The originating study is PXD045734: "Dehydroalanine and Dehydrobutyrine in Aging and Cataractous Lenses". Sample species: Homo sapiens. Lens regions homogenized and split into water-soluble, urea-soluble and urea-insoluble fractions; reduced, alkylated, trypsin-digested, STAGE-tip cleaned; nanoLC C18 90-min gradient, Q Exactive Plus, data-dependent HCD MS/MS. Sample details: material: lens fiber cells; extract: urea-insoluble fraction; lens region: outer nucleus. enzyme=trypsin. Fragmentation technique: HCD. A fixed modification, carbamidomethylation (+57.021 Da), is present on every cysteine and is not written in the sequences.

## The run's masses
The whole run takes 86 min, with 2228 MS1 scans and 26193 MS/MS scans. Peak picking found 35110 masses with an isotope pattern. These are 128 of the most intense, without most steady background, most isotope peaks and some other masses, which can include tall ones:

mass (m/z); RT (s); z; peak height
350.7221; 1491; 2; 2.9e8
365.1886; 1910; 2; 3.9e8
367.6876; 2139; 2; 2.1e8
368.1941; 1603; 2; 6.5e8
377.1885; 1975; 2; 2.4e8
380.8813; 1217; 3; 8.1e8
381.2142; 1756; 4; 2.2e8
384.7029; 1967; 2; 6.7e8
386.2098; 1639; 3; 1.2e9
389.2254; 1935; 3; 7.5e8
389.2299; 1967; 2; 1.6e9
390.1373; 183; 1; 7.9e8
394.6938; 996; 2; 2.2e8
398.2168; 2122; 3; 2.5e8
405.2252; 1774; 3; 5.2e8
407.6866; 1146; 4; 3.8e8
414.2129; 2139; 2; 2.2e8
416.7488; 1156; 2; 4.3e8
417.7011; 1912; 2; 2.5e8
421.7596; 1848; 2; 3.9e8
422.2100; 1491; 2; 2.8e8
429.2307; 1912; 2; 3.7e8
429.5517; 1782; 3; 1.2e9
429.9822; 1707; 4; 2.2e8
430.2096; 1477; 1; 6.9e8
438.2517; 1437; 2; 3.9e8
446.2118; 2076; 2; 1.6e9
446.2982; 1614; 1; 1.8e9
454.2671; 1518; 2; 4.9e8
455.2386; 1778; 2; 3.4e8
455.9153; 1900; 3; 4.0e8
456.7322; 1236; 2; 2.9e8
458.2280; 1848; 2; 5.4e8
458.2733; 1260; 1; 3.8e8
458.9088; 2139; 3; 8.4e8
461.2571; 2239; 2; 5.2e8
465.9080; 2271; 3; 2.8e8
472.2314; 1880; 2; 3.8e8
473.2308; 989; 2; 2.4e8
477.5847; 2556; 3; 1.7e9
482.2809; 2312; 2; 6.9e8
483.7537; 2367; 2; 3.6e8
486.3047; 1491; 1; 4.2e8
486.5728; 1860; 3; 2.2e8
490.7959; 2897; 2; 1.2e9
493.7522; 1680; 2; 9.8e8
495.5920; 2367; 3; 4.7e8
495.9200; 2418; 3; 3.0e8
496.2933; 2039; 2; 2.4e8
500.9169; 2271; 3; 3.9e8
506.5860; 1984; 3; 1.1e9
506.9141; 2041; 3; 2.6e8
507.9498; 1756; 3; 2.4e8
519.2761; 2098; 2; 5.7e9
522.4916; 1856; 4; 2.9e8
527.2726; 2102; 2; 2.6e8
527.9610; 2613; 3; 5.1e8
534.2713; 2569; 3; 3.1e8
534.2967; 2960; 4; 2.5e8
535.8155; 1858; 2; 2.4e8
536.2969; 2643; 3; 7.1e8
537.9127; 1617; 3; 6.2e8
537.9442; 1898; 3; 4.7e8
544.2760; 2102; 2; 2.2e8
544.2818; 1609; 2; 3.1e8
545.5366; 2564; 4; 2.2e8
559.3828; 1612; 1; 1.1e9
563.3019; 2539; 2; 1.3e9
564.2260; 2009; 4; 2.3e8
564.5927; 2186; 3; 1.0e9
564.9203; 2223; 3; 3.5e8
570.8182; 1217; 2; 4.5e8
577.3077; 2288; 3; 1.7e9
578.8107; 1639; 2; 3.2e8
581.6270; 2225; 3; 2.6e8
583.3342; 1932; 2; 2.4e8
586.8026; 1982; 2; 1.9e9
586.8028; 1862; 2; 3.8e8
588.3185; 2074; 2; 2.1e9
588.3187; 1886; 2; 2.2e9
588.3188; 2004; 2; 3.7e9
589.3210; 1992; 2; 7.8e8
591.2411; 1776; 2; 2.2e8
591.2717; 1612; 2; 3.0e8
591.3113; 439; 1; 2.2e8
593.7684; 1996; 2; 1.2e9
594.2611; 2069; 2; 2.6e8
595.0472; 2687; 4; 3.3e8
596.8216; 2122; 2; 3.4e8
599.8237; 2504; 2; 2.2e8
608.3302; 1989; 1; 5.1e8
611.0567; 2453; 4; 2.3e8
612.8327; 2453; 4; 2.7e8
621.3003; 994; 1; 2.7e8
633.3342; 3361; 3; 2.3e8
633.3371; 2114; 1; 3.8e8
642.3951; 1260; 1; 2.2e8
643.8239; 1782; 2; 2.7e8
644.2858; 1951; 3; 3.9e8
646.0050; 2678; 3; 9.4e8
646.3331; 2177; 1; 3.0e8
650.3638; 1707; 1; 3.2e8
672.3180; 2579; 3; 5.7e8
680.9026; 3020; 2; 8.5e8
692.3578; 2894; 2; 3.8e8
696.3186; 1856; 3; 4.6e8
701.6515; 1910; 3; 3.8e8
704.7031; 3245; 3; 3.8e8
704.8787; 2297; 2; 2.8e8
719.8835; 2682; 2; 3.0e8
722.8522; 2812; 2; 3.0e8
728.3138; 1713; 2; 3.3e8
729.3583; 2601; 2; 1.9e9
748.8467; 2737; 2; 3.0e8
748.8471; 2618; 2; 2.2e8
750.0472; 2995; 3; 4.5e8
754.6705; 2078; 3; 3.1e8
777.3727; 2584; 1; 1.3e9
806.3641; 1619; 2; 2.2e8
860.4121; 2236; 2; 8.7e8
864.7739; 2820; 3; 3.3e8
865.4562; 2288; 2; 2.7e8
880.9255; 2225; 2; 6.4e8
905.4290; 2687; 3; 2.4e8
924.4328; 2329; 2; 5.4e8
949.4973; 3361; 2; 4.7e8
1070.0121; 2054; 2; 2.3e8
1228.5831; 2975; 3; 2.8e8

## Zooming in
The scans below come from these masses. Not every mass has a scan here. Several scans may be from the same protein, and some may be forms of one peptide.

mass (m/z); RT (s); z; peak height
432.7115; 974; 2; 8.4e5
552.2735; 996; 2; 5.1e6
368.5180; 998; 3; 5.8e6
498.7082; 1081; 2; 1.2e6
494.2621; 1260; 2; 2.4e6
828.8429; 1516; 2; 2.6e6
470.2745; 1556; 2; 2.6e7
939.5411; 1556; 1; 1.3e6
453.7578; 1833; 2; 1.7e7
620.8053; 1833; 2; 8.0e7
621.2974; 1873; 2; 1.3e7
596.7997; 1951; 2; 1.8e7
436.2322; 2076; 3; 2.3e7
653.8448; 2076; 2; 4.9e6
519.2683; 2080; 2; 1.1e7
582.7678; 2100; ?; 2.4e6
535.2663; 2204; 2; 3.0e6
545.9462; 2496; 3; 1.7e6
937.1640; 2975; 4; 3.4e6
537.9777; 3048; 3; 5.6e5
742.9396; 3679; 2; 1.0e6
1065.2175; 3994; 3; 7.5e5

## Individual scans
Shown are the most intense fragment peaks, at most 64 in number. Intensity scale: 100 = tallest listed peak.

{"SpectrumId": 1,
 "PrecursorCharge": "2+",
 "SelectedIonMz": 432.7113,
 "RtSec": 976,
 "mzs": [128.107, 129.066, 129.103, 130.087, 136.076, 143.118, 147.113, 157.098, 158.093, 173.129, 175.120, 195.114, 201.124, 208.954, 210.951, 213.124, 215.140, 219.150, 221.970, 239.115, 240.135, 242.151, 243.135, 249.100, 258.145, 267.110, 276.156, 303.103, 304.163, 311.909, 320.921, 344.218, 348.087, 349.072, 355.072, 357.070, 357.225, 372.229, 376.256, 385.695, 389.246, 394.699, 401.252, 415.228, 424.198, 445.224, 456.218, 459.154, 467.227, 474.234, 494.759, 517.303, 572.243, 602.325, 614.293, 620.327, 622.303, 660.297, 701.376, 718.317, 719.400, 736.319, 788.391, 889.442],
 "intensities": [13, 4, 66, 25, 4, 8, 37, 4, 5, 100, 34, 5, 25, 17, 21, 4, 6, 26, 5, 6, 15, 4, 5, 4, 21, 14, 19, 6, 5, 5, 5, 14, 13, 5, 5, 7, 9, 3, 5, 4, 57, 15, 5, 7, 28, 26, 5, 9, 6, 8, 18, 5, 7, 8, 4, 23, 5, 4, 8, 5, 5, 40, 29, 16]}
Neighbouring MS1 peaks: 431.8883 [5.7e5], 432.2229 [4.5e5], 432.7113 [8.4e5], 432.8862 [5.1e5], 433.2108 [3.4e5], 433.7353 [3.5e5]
Peak identities: 129.103 y1-18 | 389.246 y3 | 147.113 y1 | 424.198 p-17^2 | 130.087 y1-17 | 258.145 y2-18 | 276.156 y2 | 459.154 b4-17 | 572.243 b5-17 | 517.303 y4 | 718.317 b6
Rank 1: SMEQLEK
Certainty: fairly confident
Protein: Carbonic anhydrase 14 (CA14, Q9ULX7)

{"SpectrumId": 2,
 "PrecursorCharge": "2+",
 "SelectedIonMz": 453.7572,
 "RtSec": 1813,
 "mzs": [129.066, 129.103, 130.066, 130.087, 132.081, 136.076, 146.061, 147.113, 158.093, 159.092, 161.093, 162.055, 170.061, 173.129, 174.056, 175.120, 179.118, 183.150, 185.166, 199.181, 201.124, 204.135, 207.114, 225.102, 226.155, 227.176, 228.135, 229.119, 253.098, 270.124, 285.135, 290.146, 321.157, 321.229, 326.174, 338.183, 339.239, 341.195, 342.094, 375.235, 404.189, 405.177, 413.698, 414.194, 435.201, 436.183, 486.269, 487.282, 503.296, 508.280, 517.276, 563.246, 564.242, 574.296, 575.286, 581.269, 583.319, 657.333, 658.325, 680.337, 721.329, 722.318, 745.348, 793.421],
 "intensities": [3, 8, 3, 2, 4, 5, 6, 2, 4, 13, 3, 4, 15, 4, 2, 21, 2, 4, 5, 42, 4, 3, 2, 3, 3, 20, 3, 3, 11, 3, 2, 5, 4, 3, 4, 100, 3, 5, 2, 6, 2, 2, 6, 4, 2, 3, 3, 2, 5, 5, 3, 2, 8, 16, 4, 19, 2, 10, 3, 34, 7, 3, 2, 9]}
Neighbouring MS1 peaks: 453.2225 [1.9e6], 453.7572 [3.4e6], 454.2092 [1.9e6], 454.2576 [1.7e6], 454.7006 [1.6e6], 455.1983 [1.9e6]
Peak identities: 338.183 y2 | 199.181 a2 | 680.337 y5 | 175.120 y1 | 227.176 b2 | 581.269 y4 | 793.421 y6 | 564.242 y4-17 | 136.076 immonium Y | 158.093 y1-17 | 321.157 y2-17 | 228.135 internal VQ | 436.183 y3-17 | 435.201 y3-18
Rank 1: LLVQN[+0.9840]YR
Certainty: fairly confident
Protein: Carbonic anhydrase 14 (CA14, Q9ULX7)

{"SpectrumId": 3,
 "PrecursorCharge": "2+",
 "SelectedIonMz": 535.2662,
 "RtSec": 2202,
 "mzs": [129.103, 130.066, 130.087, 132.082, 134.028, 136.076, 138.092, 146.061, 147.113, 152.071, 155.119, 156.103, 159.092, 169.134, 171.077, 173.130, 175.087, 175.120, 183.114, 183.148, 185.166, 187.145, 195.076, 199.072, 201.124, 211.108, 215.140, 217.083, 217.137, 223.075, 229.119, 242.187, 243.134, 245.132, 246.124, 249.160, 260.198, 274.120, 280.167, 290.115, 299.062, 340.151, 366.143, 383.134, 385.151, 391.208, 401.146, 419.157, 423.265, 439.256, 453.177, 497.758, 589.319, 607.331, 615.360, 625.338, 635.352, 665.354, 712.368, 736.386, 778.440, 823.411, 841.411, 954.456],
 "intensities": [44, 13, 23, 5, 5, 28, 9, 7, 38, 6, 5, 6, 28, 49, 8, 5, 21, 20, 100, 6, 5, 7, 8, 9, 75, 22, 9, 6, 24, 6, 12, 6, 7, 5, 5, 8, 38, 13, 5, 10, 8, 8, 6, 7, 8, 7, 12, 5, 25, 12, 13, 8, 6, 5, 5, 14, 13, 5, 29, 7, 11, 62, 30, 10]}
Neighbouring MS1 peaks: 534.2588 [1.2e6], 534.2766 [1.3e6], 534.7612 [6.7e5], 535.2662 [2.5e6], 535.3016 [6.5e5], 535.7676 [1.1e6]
Peak identities: 201.124 a2 | 129.103 y1-18 | 260.198 y2 | 147.113 y1 | 841.411 y6 | 712.368 y5 | 136.076 immonium Y | 159.092 immonium W | 423.265 y3 | 130.087 y1-17 | 211.108 b2-18 | 625.338 y4 | 453.177 internal SW[+15.9949]Y | 401.146 internal ESW[+15.9949]-18 | 229.119 b2 | 290.115 internal SW[+15.9949] | 199.072 internal ES-18 | 340.151 b3-18 | 366.143 internal W[+15.9949]Y | 217.083 internal ES | 242.187 y2-18 | 419.157 internal ESW[+15.9949]
Rank 1: EVESW[+15.9949]YLK
Certainty: leaning
Protein: Lactase-like protein (LCTL, Q6UWM7), if the peptide is right

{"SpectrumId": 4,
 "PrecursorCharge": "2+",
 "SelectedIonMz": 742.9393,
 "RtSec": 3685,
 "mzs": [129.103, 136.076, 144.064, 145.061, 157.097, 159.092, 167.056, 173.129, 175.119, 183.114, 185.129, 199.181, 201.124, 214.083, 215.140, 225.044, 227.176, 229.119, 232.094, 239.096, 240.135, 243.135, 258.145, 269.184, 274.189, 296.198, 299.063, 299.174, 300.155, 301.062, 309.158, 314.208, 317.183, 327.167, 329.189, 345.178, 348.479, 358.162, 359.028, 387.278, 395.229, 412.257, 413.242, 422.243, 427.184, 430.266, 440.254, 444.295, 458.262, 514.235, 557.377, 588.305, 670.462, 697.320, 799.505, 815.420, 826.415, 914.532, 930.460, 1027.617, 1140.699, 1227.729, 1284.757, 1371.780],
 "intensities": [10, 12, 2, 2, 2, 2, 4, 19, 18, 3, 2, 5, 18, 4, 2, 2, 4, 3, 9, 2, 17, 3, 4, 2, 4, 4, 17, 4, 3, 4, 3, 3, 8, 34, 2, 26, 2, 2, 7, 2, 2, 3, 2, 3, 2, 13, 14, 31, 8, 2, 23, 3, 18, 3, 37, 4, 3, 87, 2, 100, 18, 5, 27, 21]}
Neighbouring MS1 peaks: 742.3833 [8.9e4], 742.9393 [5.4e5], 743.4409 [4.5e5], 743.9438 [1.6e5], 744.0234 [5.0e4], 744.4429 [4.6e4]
Peak identities: 1027.617 y9 | 914.532 y8 | 799.505 y7 | 327.167 b4-18 | 444.295 y4 | 1284.757 y12 | 345.178 b4 | 557.377 y5 | 1371.780 y13 | 173.129 a2 | 201.124 b2 | 175.119 y1 | 1140.699 y10 | 670.462 y6 | 240.135 b3-18 | 440.254 b5-18 | 430.266 a5 | 232.094 internal SGS | 458.262 b5 | 317.183 a4 | 199.181 internal IL-28 | 1227.729 y11 | 815.420 b8 | 258.145 b3 | 274.189 y2 | 214.083 internal SGS-18 | 227.176 internal IL | 296.198 internal SIL-18 | 183.114 b2-18 | 229.119 internal LN[+0.9840] | 243.135 internal EL | 314.208 internal SIL | 358.162 internal LN[+0.9840]E | 413.242 internal ELIG | 215.140 internal EL-28 | 145.061 internal SG
Rank 1: ISGSILN[+0.9840]ELIGLVR
Certainty: confident
Protein: Cullin-associated NEDD8-dissociated protein 1 (CAND1, Q86VP6)

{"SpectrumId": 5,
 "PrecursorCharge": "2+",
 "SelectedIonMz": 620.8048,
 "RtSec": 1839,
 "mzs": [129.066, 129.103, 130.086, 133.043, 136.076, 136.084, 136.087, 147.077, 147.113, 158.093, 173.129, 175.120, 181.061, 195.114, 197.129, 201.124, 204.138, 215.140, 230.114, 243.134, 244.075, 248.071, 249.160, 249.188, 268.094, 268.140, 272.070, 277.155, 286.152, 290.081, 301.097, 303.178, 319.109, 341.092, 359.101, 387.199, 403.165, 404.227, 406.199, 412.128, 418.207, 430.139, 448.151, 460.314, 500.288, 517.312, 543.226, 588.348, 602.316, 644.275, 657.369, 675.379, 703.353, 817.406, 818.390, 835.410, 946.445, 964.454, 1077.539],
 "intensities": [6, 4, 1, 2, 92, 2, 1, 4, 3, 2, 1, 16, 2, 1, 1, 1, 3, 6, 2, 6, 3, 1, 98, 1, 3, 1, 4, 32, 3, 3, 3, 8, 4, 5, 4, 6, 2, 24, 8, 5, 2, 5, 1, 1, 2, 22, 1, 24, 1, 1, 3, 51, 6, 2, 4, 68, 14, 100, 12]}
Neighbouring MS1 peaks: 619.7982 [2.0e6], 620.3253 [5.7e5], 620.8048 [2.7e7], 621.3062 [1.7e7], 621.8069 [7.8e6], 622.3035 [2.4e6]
Peak identities: 964.454 y8 | 249.160 a2 | 136.076 immonium Y | 835.410 y7 | 675.379 y6 | 277.155 b2 | 588.348 y5 | 404.227 y3 | 517.312 y4 | 175.120 y1 | 946.445 y8-18 | 1077.539 y9 | 303.178 y2 | 406.199 b3 | 215.140 internal LT | 243.134 internal LE | 387.199 y3-17 | 319.109 internal CSA | 272.070 internal EC-18 | 818.390 y7-17 | 290.081 internal EC | 286.152 y2-17 | 301.097 internal CSA-18 | 657.369 y6-18 | 500.288 y4-17 | 230.114 internal TQ | 133.043 immonium C(cam) | 418.207 y7^2 | 158.093 y1-17 | 403.165 internal LEC | 817.406 y7-18 | 248.071 internal CS | 197.129 internal LT-18 | 448.151 internal ECSA
Rank 1: YLECSALTQR
Certainty: confident
Protein: Ras-related C3 botulinum toxin substrate 1 (RAC1, P63000) (or a close relative)

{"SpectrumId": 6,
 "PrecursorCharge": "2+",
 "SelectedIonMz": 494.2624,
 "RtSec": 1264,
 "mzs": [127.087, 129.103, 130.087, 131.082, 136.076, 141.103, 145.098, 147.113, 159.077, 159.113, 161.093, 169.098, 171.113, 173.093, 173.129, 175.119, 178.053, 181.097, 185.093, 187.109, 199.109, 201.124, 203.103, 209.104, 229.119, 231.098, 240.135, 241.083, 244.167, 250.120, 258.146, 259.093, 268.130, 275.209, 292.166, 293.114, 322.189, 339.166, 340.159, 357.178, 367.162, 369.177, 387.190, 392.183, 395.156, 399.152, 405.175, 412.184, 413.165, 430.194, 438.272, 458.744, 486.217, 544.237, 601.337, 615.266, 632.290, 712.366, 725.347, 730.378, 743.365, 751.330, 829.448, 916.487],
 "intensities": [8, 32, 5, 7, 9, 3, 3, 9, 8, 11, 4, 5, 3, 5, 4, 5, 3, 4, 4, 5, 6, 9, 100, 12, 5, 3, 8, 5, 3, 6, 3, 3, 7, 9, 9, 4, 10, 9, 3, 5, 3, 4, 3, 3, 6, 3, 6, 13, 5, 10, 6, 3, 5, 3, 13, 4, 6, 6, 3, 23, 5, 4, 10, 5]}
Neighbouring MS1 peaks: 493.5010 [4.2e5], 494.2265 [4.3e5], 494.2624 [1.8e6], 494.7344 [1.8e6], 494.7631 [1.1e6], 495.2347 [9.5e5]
Peak identities: 129.103 y1-18 | 730.378 y5 | 601.337 y4 | 829.448 y6 | 275.209 y2 | 136.076 immonium Y | 147.113 y1 | 240.135 b3-18 | 159.077 b2 | 131.082 a2 | 438.272 y3 | 916.487 y7 | 357.178 y5-17^2 | 130.087 y1-17 | 369.177 b4-18 | 392.183 internal VQ[+0.9840]Y | 258.146 b3 | 387.190 b4 | 458.744 y7^2
Rank 1: ASVQ[+0.9840]YYKK
Certainty: confident
Protein: Lactase-like protein (LCTL, Q6UWM7)

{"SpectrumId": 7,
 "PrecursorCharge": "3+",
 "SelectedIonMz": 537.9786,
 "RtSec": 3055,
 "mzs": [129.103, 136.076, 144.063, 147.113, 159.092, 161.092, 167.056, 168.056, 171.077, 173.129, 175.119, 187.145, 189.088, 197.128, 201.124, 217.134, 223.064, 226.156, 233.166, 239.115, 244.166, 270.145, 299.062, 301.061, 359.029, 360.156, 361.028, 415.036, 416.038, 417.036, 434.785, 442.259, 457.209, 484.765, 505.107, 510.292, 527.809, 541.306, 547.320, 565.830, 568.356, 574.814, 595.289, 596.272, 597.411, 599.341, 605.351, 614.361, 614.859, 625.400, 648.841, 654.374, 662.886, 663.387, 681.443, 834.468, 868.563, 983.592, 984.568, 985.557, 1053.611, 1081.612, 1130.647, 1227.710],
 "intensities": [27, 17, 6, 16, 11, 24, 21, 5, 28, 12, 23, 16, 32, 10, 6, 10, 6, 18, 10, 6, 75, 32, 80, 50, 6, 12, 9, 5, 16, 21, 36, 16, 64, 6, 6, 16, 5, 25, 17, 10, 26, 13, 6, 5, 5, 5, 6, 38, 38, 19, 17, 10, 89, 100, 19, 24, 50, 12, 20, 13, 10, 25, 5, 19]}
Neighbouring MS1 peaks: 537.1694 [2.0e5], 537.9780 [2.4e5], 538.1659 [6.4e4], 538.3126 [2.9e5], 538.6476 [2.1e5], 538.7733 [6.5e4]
Peak identities: 663.387 y11^2 iso1 | 662.886 y11^2 | 244.166 y2 | 457.209 internal PPFN[+0.9840] | 868.563 y7 | 614.859 y10^2 iso1 | 614.361 y10^2 | 434.785 y7^2 | 189.088 b2 | 270.145 b3-18 | 171.077 b2-18 | 129.103 y1-18 | 161.092 a2 | 1227.710 y10 | 226.156 y2-18 | 147.113 y1 | 442.259 y11^3 | 983.592 y8 | 360.156 internal PFN[+0.9840] | 654.374 y11-17^2 | 565.830 y9^2 | 605.351 y10-18^2
Rank 1: TSVPPFN[+0.9840]LRELLPK
Certainty: confident
Protein: Carbonic anhydrase 14 (CA14, Q9ULX7)

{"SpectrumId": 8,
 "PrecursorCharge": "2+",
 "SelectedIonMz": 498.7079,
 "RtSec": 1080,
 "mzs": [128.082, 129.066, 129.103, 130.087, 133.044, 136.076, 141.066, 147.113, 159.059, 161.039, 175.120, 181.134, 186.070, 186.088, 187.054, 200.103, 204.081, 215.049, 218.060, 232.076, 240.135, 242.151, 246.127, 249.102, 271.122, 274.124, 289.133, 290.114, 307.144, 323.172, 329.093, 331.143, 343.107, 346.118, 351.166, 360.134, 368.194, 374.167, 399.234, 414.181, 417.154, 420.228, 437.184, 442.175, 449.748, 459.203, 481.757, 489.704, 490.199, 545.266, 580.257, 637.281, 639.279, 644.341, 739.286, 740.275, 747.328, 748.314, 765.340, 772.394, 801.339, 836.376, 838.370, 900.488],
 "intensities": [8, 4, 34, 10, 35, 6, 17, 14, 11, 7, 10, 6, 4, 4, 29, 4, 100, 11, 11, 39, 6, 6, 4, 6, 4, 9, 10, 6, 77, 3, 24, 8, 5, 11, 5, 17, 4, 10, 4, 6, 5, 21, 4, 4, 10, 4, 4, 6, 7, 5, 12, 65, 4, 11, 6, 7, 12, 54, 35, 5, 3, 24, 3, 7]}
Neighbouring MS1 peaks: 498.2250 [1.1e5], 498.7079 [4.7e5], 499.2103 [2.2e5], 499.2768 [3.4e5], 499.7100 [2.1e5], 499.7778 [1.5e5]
Peak identities: 204.081 a2 | 307.144 y2 | 637.281 y5 | 748.314 y6-17 | 232.076 b2 | 765.340 y6 | 133.044 a1 | 129.103 y1-18 | 836.376 y7 | 420.228 y3 | 360.134 b3 | 147.113 y1 | 580.257 y4 | 346.118 internal QGC | 218.060 internal GC | 289.133 y2-18 | 130.087 y1-17 | 274.124 internal CI | 331.143 internal GCI | 490.199 p-17^2 | 489.704 p-18^2 | 290.114 y2-17 | 343.107 b3-17 | 417.154 b4 | 459.203 internal QGCI | 186.088 internal QG | 200.103 internal AQ | 246.127 internal CI-28
Rank 1: CAQGCICK
Certainty: confident
Protein: Metallothionein-2 (MT2A, P02795) (or a close relative)

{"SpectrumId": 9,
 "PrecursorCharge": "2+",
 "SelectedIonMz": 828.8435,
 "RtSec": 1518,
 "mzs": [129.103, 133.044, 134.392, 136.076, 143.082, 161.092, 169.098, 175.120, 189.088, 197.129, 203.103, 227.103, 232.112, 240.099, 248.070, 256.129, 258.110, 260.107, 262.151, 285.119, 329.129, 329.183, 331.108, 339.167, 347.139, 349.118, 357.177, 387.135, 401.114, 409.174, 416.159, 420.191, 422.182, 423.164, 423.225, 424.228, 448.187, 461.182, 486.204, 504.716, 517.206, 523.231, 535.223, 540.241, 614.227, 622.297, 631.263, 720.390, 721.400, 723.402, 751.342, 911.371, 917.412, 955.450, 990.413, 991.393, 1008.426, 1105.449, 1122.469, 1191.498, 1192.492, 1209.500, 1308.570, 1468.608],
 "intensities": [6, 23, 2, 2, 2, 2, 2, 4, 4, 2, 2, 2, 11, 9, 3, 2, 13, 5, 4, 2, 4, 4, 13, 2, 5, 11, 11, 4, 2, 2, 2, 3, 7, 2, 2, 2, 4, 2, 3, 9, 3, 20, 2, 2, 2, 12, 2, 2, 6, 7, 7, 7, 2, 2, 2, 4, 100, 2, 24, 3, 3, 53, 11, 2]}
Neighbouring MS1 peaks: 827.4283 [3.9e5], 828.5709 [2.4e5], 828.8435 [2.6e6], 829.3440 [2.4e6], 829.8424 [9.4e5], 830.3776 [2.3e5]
Peak identities: 1008.426 y8 | 1209.500 y10 | 1122.469 y9 | 133.044 immonium C(cam) | 523.231 y4 | 331.108 b3-18 | 622.297 y5 | 1308.570 y11 | 232.112 internal CV-28 | 349.118 b3 | 504.716 y8^2 | 751.342 y6 | 422.182 y3 | 911.371 y7 | 260.107 internal CV | 347.139 internal SCV | 262.151 y2 | 329.129 internal SCV-18 | 448.187 b4 | 387.135 internal PCQ[+0.9840] | 189.088 b2 | 175.120 y1 | 991.393 y8-17 | 248.070 internal SC | 517.206 b5-18 | 420.191 a4 | 486.204 internal PCQ[+0.9840]V | 1192.492 y10-18 iso1 | 1191.498 y10-18 | 1468.608 y12 | 161.092 a2 | 990.413 y8-18 | 535.223 b5 | 461.182 internal CVSN | 1105.449 y9-17
Rank 1: TSCVSNPCQ[+0.9840]VTCSR
Certainty: confident
Protein: Keratin-associated protein 11-1 (KRTAP11-1, Q8IUC1) (or a close relative), a common contaminant

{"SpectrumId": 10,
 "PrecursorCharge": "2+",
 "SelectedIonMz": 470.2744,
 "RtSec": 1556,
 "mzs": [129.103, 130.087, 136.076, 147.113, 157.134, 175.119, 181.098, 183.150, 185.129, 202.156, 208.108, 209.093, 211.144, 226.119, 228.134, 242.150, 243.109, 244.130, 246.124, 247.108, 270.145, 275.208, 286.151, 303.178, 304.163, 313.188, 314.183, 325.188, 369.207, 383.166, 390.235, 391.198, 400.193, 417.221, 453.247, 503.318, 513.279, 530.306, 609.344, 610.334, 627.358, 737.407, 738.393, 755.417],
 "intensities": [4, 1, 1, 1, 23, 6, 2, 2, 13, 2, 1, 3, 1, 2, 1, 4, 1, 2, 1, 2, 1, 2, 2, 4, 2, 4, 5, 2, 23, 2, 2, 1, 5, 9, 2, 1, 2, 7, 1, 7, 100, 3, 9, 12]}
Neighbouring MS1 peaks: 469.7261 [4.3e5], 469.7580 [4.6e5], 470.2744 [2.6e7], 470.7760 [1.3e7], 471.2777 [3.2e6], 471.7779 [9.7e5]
Peak identities: 627.358 y5 | 157.134 a2 | 185.129 b2 | 755.417 y6 | 417.221 y3 | 738.393 y6-17 | 530.306 y4 | 610.334 y5-17 | 175.119 y1 | 314.183 y5^2 | 400.193 y3-17 | 303.178 y2 | 313.188 b3 | 242.150 internal LQ | 183.150 internal PL-28 | 286.151 y2-17 | 226.119 internal QP | 513.279 y4-17 | 325.188 internal PLN | 453.247 internal QPLN | 243.109 internal NQ | 211.144 internal PL | 228.134 internal LN
Rank 1: ALQPLNQR
Certainty: confident
Protein: Carbonic anhydrase 14 (CA14, Q9ULX7)

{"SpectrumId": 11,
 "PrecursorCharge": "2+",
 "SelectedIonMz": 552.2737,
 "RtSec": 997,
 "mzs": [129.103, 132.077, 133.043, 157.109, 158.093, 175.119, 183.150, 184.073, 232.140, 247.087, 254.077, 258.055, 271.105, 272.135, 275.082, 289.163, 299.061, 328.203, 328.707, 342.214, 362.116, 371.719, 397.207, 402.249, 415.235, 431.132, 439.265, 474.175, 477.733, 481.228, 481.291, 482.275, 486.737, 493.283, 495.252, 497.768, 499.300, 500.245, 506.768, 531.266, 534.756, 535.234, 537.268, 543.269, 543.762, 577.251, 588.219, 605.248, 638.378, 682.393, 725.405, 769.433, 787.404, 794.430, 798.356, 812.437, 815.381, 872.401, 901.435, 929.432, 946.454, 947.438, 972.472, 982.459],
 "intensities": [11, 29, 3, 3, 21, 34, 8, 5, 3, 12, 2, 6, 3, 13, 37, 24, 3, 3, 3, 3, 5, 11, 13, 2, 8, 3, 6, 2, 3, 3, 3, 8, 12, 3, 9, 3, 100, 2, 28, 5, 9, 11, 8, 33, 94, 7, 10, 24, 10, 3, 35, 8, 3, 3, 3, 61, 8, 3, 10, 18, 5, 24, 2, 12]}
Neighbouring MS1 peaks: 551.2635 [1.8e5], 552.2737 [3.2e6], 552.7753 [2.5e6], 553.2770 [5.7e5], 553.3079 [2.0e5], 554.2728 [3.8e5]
Peak identities: 499.300 y5 | 543.762 p-17^2 | 812.437 y8-17 | 275.082 b2 | 725.405 y7-17 | 175.119 y1 | 543.269 p-18^2 | 605.248 b5 | 289.163 y3 | 158.093 y1-17 | 929.432 b9 | 272.135 y3-17 | 247.087 a2 | 486.737 y9-17^2 | 371.719 y7^2 | 638.378 y6-17 | 588.219 b5-17 | 901.435 a9 | 495.252 y9^2 | 482.275 y5-17 | 815.381 b7 | 415.235 y8^2 | 577.251 a5 | 258.055 b2-17 | 362.116 b3 | 798.356 b7-17 | 157.109 y1-18 | 872.401 b8 | 133.043 immonium C(cam) | 328.203 y6^2 | 232.140 y2 | 431.132 b4-18 | 972.472 y9-17 | 402.249 y4
Rank 1: NCSSRPIGGR
Certainty: confident
Protein: Keratin-associated protein 11-1 (KRTAP11-1, Q8IUC1) (or a close relative), a common contaminant

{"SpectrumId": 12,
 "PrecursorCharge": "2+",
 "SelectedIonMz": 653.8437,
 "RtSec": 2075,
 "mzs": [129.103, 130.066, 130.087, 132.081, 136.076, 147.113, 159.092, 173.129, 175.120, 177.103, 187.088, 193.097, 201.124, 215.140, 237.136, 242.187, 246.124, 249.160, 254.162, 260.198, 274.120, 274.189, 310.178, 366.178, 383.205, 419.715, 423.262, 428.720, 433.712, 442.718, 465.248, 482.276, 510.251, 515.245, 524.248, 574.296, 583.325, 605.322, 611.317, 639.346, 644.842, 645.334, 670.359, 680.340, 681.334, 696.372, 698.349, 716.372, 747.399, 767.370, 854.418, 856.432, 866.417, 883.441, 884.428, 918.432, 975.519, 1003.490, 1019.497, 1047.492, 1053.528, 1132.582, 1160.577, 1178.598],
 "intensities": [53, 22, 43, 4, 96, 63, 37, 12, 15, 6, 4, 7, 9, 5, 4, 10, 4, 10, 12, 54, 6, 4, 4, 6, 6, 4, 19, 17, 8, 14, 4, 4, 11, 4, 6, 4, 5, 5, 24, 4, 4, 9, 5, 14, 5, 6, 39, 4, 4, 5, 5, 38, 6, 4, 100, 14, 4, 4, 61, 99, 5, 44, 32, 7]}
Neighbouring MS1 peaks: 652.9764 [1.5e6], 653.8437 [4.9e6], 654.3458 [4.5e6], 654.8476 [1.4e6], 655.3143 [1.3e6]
Peak identities: 884.428 b7 | 1047.492 b8 | 136.076 immonium Y | 147.113 y1 | 1019.497 a8 | 260.198 y2 | 129.103 y1-18 | 1132.582 a9 | 130.087 y1-17 | 698.349 b6 | 856.432 a7 | 159.092 immonium W | 1160.577 b9 | 611.317 b5 | 423.262 y3 | 442.718 b7^2 | 680.340 b6-18 | 254.162 b2 | 242.187 y2-18 | 645.334 p-17^2 | 433.712 b7-18^2 | 696.372 y5 | 866.417 b7-18 | 366.178 b3-17 | 274.120 internal SW | 383.205 b3 | 524.248 b8^2 | 1053.528 y8 | 583.325 a5 | 670.359 a6 | 605.322 y9^2 | 465.248 b4-17 | 482.276 b4 | 237.136 b2-17 | 515.245 b8-18^2 | 246.124 internal SW-28 | 644.842 p-18^2
Rank 1: PREVESWYLK
Certainty: confident
Protein: Lactase-like protein (LCTL, Q6UWM7)

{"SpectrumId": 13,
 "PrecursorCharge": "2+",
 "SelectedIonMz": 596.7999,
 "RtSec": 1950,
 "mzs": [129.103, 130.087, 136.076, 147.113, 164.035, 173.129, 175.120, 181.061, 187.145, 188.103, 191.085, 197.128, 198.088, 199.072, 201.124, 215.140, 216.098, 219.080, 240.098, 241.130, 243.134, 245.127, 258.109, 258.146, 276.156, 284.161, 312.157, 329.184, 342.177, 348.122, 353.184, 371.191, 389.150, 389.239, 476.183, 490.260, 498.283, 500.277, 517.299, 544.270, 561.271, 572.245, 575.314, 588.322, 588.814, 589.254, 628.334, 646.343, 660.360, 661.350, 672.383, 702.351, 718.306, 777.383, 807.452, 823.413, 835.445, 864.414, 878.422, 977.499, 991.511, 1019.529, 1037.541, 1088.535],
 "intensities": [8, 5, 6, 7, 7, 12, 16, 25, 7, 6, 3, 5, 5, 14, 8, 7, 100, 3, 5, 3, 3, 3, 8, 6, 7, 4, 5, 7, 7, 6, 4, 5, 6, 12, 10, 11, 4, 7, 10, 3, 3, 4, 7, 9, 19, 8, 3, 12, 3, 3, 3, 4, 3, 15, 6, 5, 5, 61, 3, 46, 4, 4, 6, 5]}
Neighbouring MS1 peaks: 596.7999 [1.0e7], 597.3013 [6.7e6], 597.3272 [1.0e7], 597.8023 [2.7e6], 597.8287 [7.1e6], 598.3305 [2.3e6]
Relative to scan 1, this peptide measures about 328.18 Da heavier. The peaks in common include scan 1's y1, y2, y3 and y4.
Peak identities: 216.098 b2 | 864.414 y7 | 977.499 y8 | 777.383 y6 | 199.072 b2-17 | 646.343 y5 | 173.129 internal IS-28 | 389.239 y3 | 476.183 internal SMEQ | 517.299 y4 | 258.109 internal EQ | 129.103 y1-18 | 201.124 internal IS | 500.277 y4-17 | 329.184 b3 | 215.140 internal LE-28 | 147.113 y1 | 276.156 y2 | 258.146 y2-18 | 348.122 internal SME | 188.103 a2 | 389.150 internal MEQ | 1088.535 y9-17 | 130.087 y1-17 | 312.157 b3-17 | 198.088 b2-18 | 240.098 internal EQ-18 | 371.191 internal EQL | 353.184 internal EQL-18 | 219.080 internal SM | 191.085 internal SM-28 | 628.334 y5-18 | 243.134 internal LE
Rank 1: SQISMEQLEK
Certainty: confident
Protein: Carbonic anhydrase 14 (CA14, Q9ULX7)
Probably mixed in: RTLGPFYPSR [z=2] - 175.120 y1 | 672.383 b6 | 823.413 y7 | 835.445 b7 | 1019.529 b9 | 1037.541 y9

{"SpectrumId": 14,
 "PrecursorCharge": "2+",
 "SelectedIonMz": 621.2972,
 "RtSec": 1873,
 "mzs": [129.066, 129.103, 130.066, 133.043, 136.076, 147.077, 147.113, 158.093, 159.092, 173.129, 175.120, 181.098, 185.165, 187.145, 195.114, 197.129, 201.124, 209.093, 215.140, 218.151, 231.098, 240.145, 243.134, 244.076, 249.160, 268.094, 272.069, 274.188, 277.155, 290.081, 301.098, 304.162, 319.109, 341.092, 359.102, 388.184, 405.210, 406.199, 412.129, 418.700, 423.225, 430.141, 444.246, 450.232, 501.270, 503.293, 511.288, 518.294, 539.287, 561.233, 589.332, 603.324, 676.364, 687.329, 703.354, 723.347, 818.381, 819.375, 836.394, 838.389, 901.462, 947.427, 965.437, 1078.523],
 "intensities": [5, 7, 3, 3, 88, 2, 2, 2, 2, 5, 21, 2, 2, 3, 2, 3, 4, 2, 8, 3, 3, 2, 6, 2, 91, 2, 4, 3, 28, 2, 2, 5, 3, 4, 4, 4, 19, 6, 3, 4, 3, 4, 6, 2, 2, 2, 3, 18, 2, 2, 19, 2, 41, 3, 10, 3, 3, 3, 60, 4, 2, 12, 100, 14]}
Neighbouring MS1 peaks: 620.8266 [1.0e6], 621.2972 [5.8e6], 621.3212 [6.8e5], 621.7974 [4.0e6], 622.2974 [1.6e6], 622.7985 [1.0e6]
Relative to scan 5, this peptide measures about 0.98 Da heavier. The peaks in common include that scan's b2, b3 and y1. Moved by the same mass: that scan's y2 to 304.162, y3 to 405.210, y4 to 518.294, y5 to 589.332, y6 to 676.364.
Peak identities: 965.437 y8 | 249.160 a2 | 136.076 immonium Y | 836.394 y7 | 676.364 y6 | 277.155 b2 | 175.120 y1 | 405.210 y3 | 589.332 y5 | 518.294 y4 | 1078.523 y9 | 947.427 y8-18 | 215.140 internal LT | 243.134 internal LE | 406.199 b3 | 304.162 y2 | 272.069 internal EC-18 | 388.184 b3-18 | 418.700 y7^2 | 819.375 b7-18 | 187.145 internal LT-28 | 231.098 internal TQ[+0.9840] | 319.109 internal CSA | 133.043 immonium C(cam) | 818.381 y7-18 | 197.129 internal LT-18 | 290.081 internal EC | 158.093 y1-17 | 501.270 y4-17 | 301.098 internal CSA-18
Rank 1: YLECSALTQ[+0.9840]R
Certainty: confident
Protein: Ras-related C3 botulinum toxin substrate 1 (RAC1, P63000) (or a close relative)

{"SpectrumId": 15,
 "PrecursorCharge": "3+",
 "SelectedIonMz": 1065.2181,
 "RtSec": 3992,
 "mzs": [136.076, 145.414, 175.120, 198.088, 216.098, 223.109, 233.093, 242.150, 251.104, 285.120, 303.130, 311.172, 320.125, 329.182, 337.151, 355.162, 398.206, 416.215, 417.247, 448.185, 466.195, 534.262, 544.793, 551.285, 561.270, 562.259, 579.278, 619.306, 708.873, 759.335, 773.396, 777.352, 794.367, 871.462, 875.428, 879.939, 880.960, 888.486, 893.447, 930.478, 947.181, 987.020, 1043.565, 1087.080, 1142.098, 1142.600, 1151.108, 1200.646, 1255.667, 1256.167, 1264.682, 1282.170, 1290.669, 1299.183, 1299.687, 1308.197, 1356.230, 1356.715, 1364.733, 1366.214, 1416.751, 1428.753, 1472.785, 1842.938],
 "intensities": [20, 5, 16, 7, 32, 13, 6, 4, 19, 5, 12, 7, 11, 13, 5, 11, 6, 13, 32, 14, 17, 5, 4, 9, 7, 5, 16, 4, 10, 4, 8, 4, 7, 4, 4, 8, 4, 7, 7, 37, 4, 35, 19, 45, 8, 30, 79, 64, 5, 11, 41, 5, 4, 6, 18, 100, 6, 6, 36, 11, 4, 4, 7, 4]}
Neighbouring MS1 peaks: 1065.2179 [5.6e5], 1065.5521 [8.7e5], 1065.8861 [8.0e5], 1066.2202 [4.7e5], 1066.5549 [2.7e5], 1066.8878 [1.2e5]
Peak identities: 1308.197 y23^2 | 1151.108 y20^2 | 1200.646 y21^2 | 1087.080 y19^2 | 1264.682 y22^2 | 930.478 y16^2 | 1364.733 y24^2 | 987.020 y17^2 | 417.247 y3 | 216.098 internal SQ | 1142.600 y20-17^2 | 136.076 immonium Y | 251.104 b2 | 1043.565 y18^2 | 1299.687 y23-17^2 | 466.195 b4 | 175.120 y1 | 579.278 b5 | 448.185 b4-18 | 329.182 internal SQL | 416.215 internal SSQL | 223.109 a2 | 303.130 internal SSQ | 320.125 b3-18 | 1256.167 y22-17^2 | 708.873 y12^2 | 551.285 a5 | 773.396 y13^2 | 1142.098 y20-18^2 | 888.486 y7 | 893.447 b8 | 794.367 b7 | 311.172 internal SQL-18 | 198.088 internal SQ-18 | 561.270 b5-18 | 1299.183 y23-18^2 | 1356.230 y24-17^2 | 233.093 b2-18 | 285.120 internal SSQ-18 | 1255.667 y22-18^2 | 562.259 b5-17 | 777.352 b7-17 | 1416.751 y12 | 875.428 b8-18 | 1842.938 y16-17 | 619.306 y5 | 544.793 y9^2 | 1428.753 y25^2 | 242.150 internal QL | 871.462 y7-17
Rank 1: YSSQLSQVQSLITNVESQLAEIRSDLER
Certainty: confident
Protein: Keratin, type I cuticular Ha1 (KRT31, Q15323) (or a close relative), a common contaminant

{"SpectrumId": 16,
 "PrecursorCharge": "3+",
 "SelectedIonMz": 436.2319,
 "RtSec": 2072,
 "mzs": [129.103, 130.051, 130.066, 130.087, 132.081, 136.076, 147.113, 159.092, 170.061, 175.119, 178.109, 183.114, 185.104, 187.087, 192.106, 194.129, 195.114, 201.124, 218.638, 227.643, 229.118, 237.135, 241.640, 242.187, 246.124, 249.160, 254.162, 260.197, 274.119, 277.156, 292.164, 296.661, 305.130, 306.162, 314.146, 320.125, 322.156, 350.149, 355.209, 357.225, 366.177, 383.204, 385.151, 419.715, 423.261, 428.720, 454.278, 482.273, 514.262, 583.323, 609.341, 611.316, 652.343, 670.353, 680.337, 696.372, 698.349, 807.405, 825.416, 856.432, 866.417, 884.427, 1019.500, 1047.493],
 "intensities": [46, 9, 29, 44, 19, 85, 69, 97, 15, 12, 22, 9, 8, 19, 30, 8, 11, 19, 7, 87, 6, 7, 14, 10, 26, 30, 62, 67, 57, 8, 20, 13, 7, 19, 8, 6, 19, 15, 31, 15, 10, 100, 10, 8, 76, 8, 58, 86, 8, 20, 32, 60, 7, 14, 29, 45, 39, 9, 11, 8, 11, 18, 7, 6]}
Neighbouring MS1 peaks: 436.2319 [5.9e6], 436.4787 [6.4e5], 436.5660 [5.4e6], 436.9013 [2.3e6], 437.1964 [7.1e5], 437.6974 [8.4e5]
Same neutral mass as scan 12, in a different charge state and at about the same time. Recurring here: that scan's b5, b6, b7, b8, y1, y2, y3 and y5.
Peak identities: 383.204 b3 | 159.092 immonium W | 482.273 b4 | 136.076 immonium Y | 423.261 y3 | 147.113 y1 | 260.197 y2 | 254.162 b2 | 611.316 b5 | 454.278 a4 | 274.119 internal SW | 129.103 y1-18 | 696.372 y5 | 130.087 y1-17 | 698.349 b6 | 609.341 y4 | 355.209 a3 | 192.106 b3^2 | 249.160 internal YL-28 | 680.337 b6-18 | 246.124 internal SW-28 | 583.323 a5 | 201.124 internal EV-28 | 322.156 internal WY-28 | 306.162 b5^2 | 884.427 b7 | 350.149 internal WY | 241.640 b4^2 | 670.353 a6 | 296.661 y4-17^2 | 825.416 y6 | 866.417 b7-18 | 366.177 b3-17 | 242.187 y2-18 | 807.405 y6-18 | 856.432 a7 | 277.156 internal YL | 514.262 internal REVE | 1019.500 a8 | 237.135 b2-17 | 229.118 internal EV | 1047.493 b8
Rank 1: PREVESWYLK
Certainty: confident
Protein: Lactase-like protein (LCTL, Q6UWM7)

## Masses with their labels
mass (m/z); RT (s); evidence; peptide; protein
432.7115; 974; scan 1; SMEQLEK; CA14
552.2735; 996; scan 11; NCSSRPIGGR; KRTAP11-1 (or a close relative), a contaminant
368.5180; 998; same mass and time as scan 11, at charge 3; NCSSRPIGGR; KRTAP11-1 (or a close relative), a contaminant
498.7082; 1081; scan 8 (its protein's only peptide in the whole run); CAQGCICK; MT2A (or a close relative) (rests on one peptide)
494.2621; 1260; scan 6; ASVQ[+0.9840]YYKK; LCTL
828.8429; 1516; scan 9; TSCVSNPCQ[+0.9840]VTCSR; KRTAP11-1 (or a close relative), a contaminant
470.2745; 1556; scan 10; ALQPLNQR; CA14
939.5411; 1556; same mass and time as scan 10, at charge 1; ALQPLNQR; CA14
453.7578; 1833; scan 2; LLVQN[+0.9840]YR; CA14
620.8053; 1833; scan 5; YLECSALTQR; RAC1 (or a close relative)
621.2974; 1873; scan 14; YLECSALTQ[+0.9840]R; RAC1 (or a close relative)
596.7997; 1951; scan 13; SQISMEQLEK; CA14
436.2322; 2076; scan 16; PREVESWYLK; LCTL
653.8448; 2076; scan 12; PREVESWYLK; LCTL
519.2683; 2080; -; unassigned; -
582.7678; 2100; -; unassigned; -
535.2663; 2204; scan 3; EVESW[+15.9949]YLK (uncertain); LCTL, if the peptide is right
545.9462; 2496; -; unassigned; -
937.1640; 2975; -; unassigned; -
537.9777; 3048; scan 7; TSVPPFN[+0.9840]LRELLPK; CA14
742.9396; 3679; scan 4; ISGSILN[+0.9840]ELIGLVR; CAND1
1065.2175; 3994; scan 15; YSSQLSQVQSLITNVESQLAEIRSDLER; KRT31 (or a close relative), a contaminant

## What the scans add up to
- Scans 1, 2, 7, 10 and 13: 5 peptides of Carbonic anhydrase 14 (CA14, Q9ULX7). These scans cover residues 191-204, 234-243 and 258-272 of its 337 residues.
- Scans 6, 12 and 16: 2 peptides of Lactase-like protein (LCTL, Q6UWM7). These scans cover residues 489-496 and 506-515 of its 567 residues. Scan 3 may belong here too.
- Scans 9 and 11: 2 peptides of Keratin-associated protein 11-1 (KRTAP11-1, Q8IUC1), a common contaminant. These scans cover residues 9-18 and 74-87 of its 163 residues.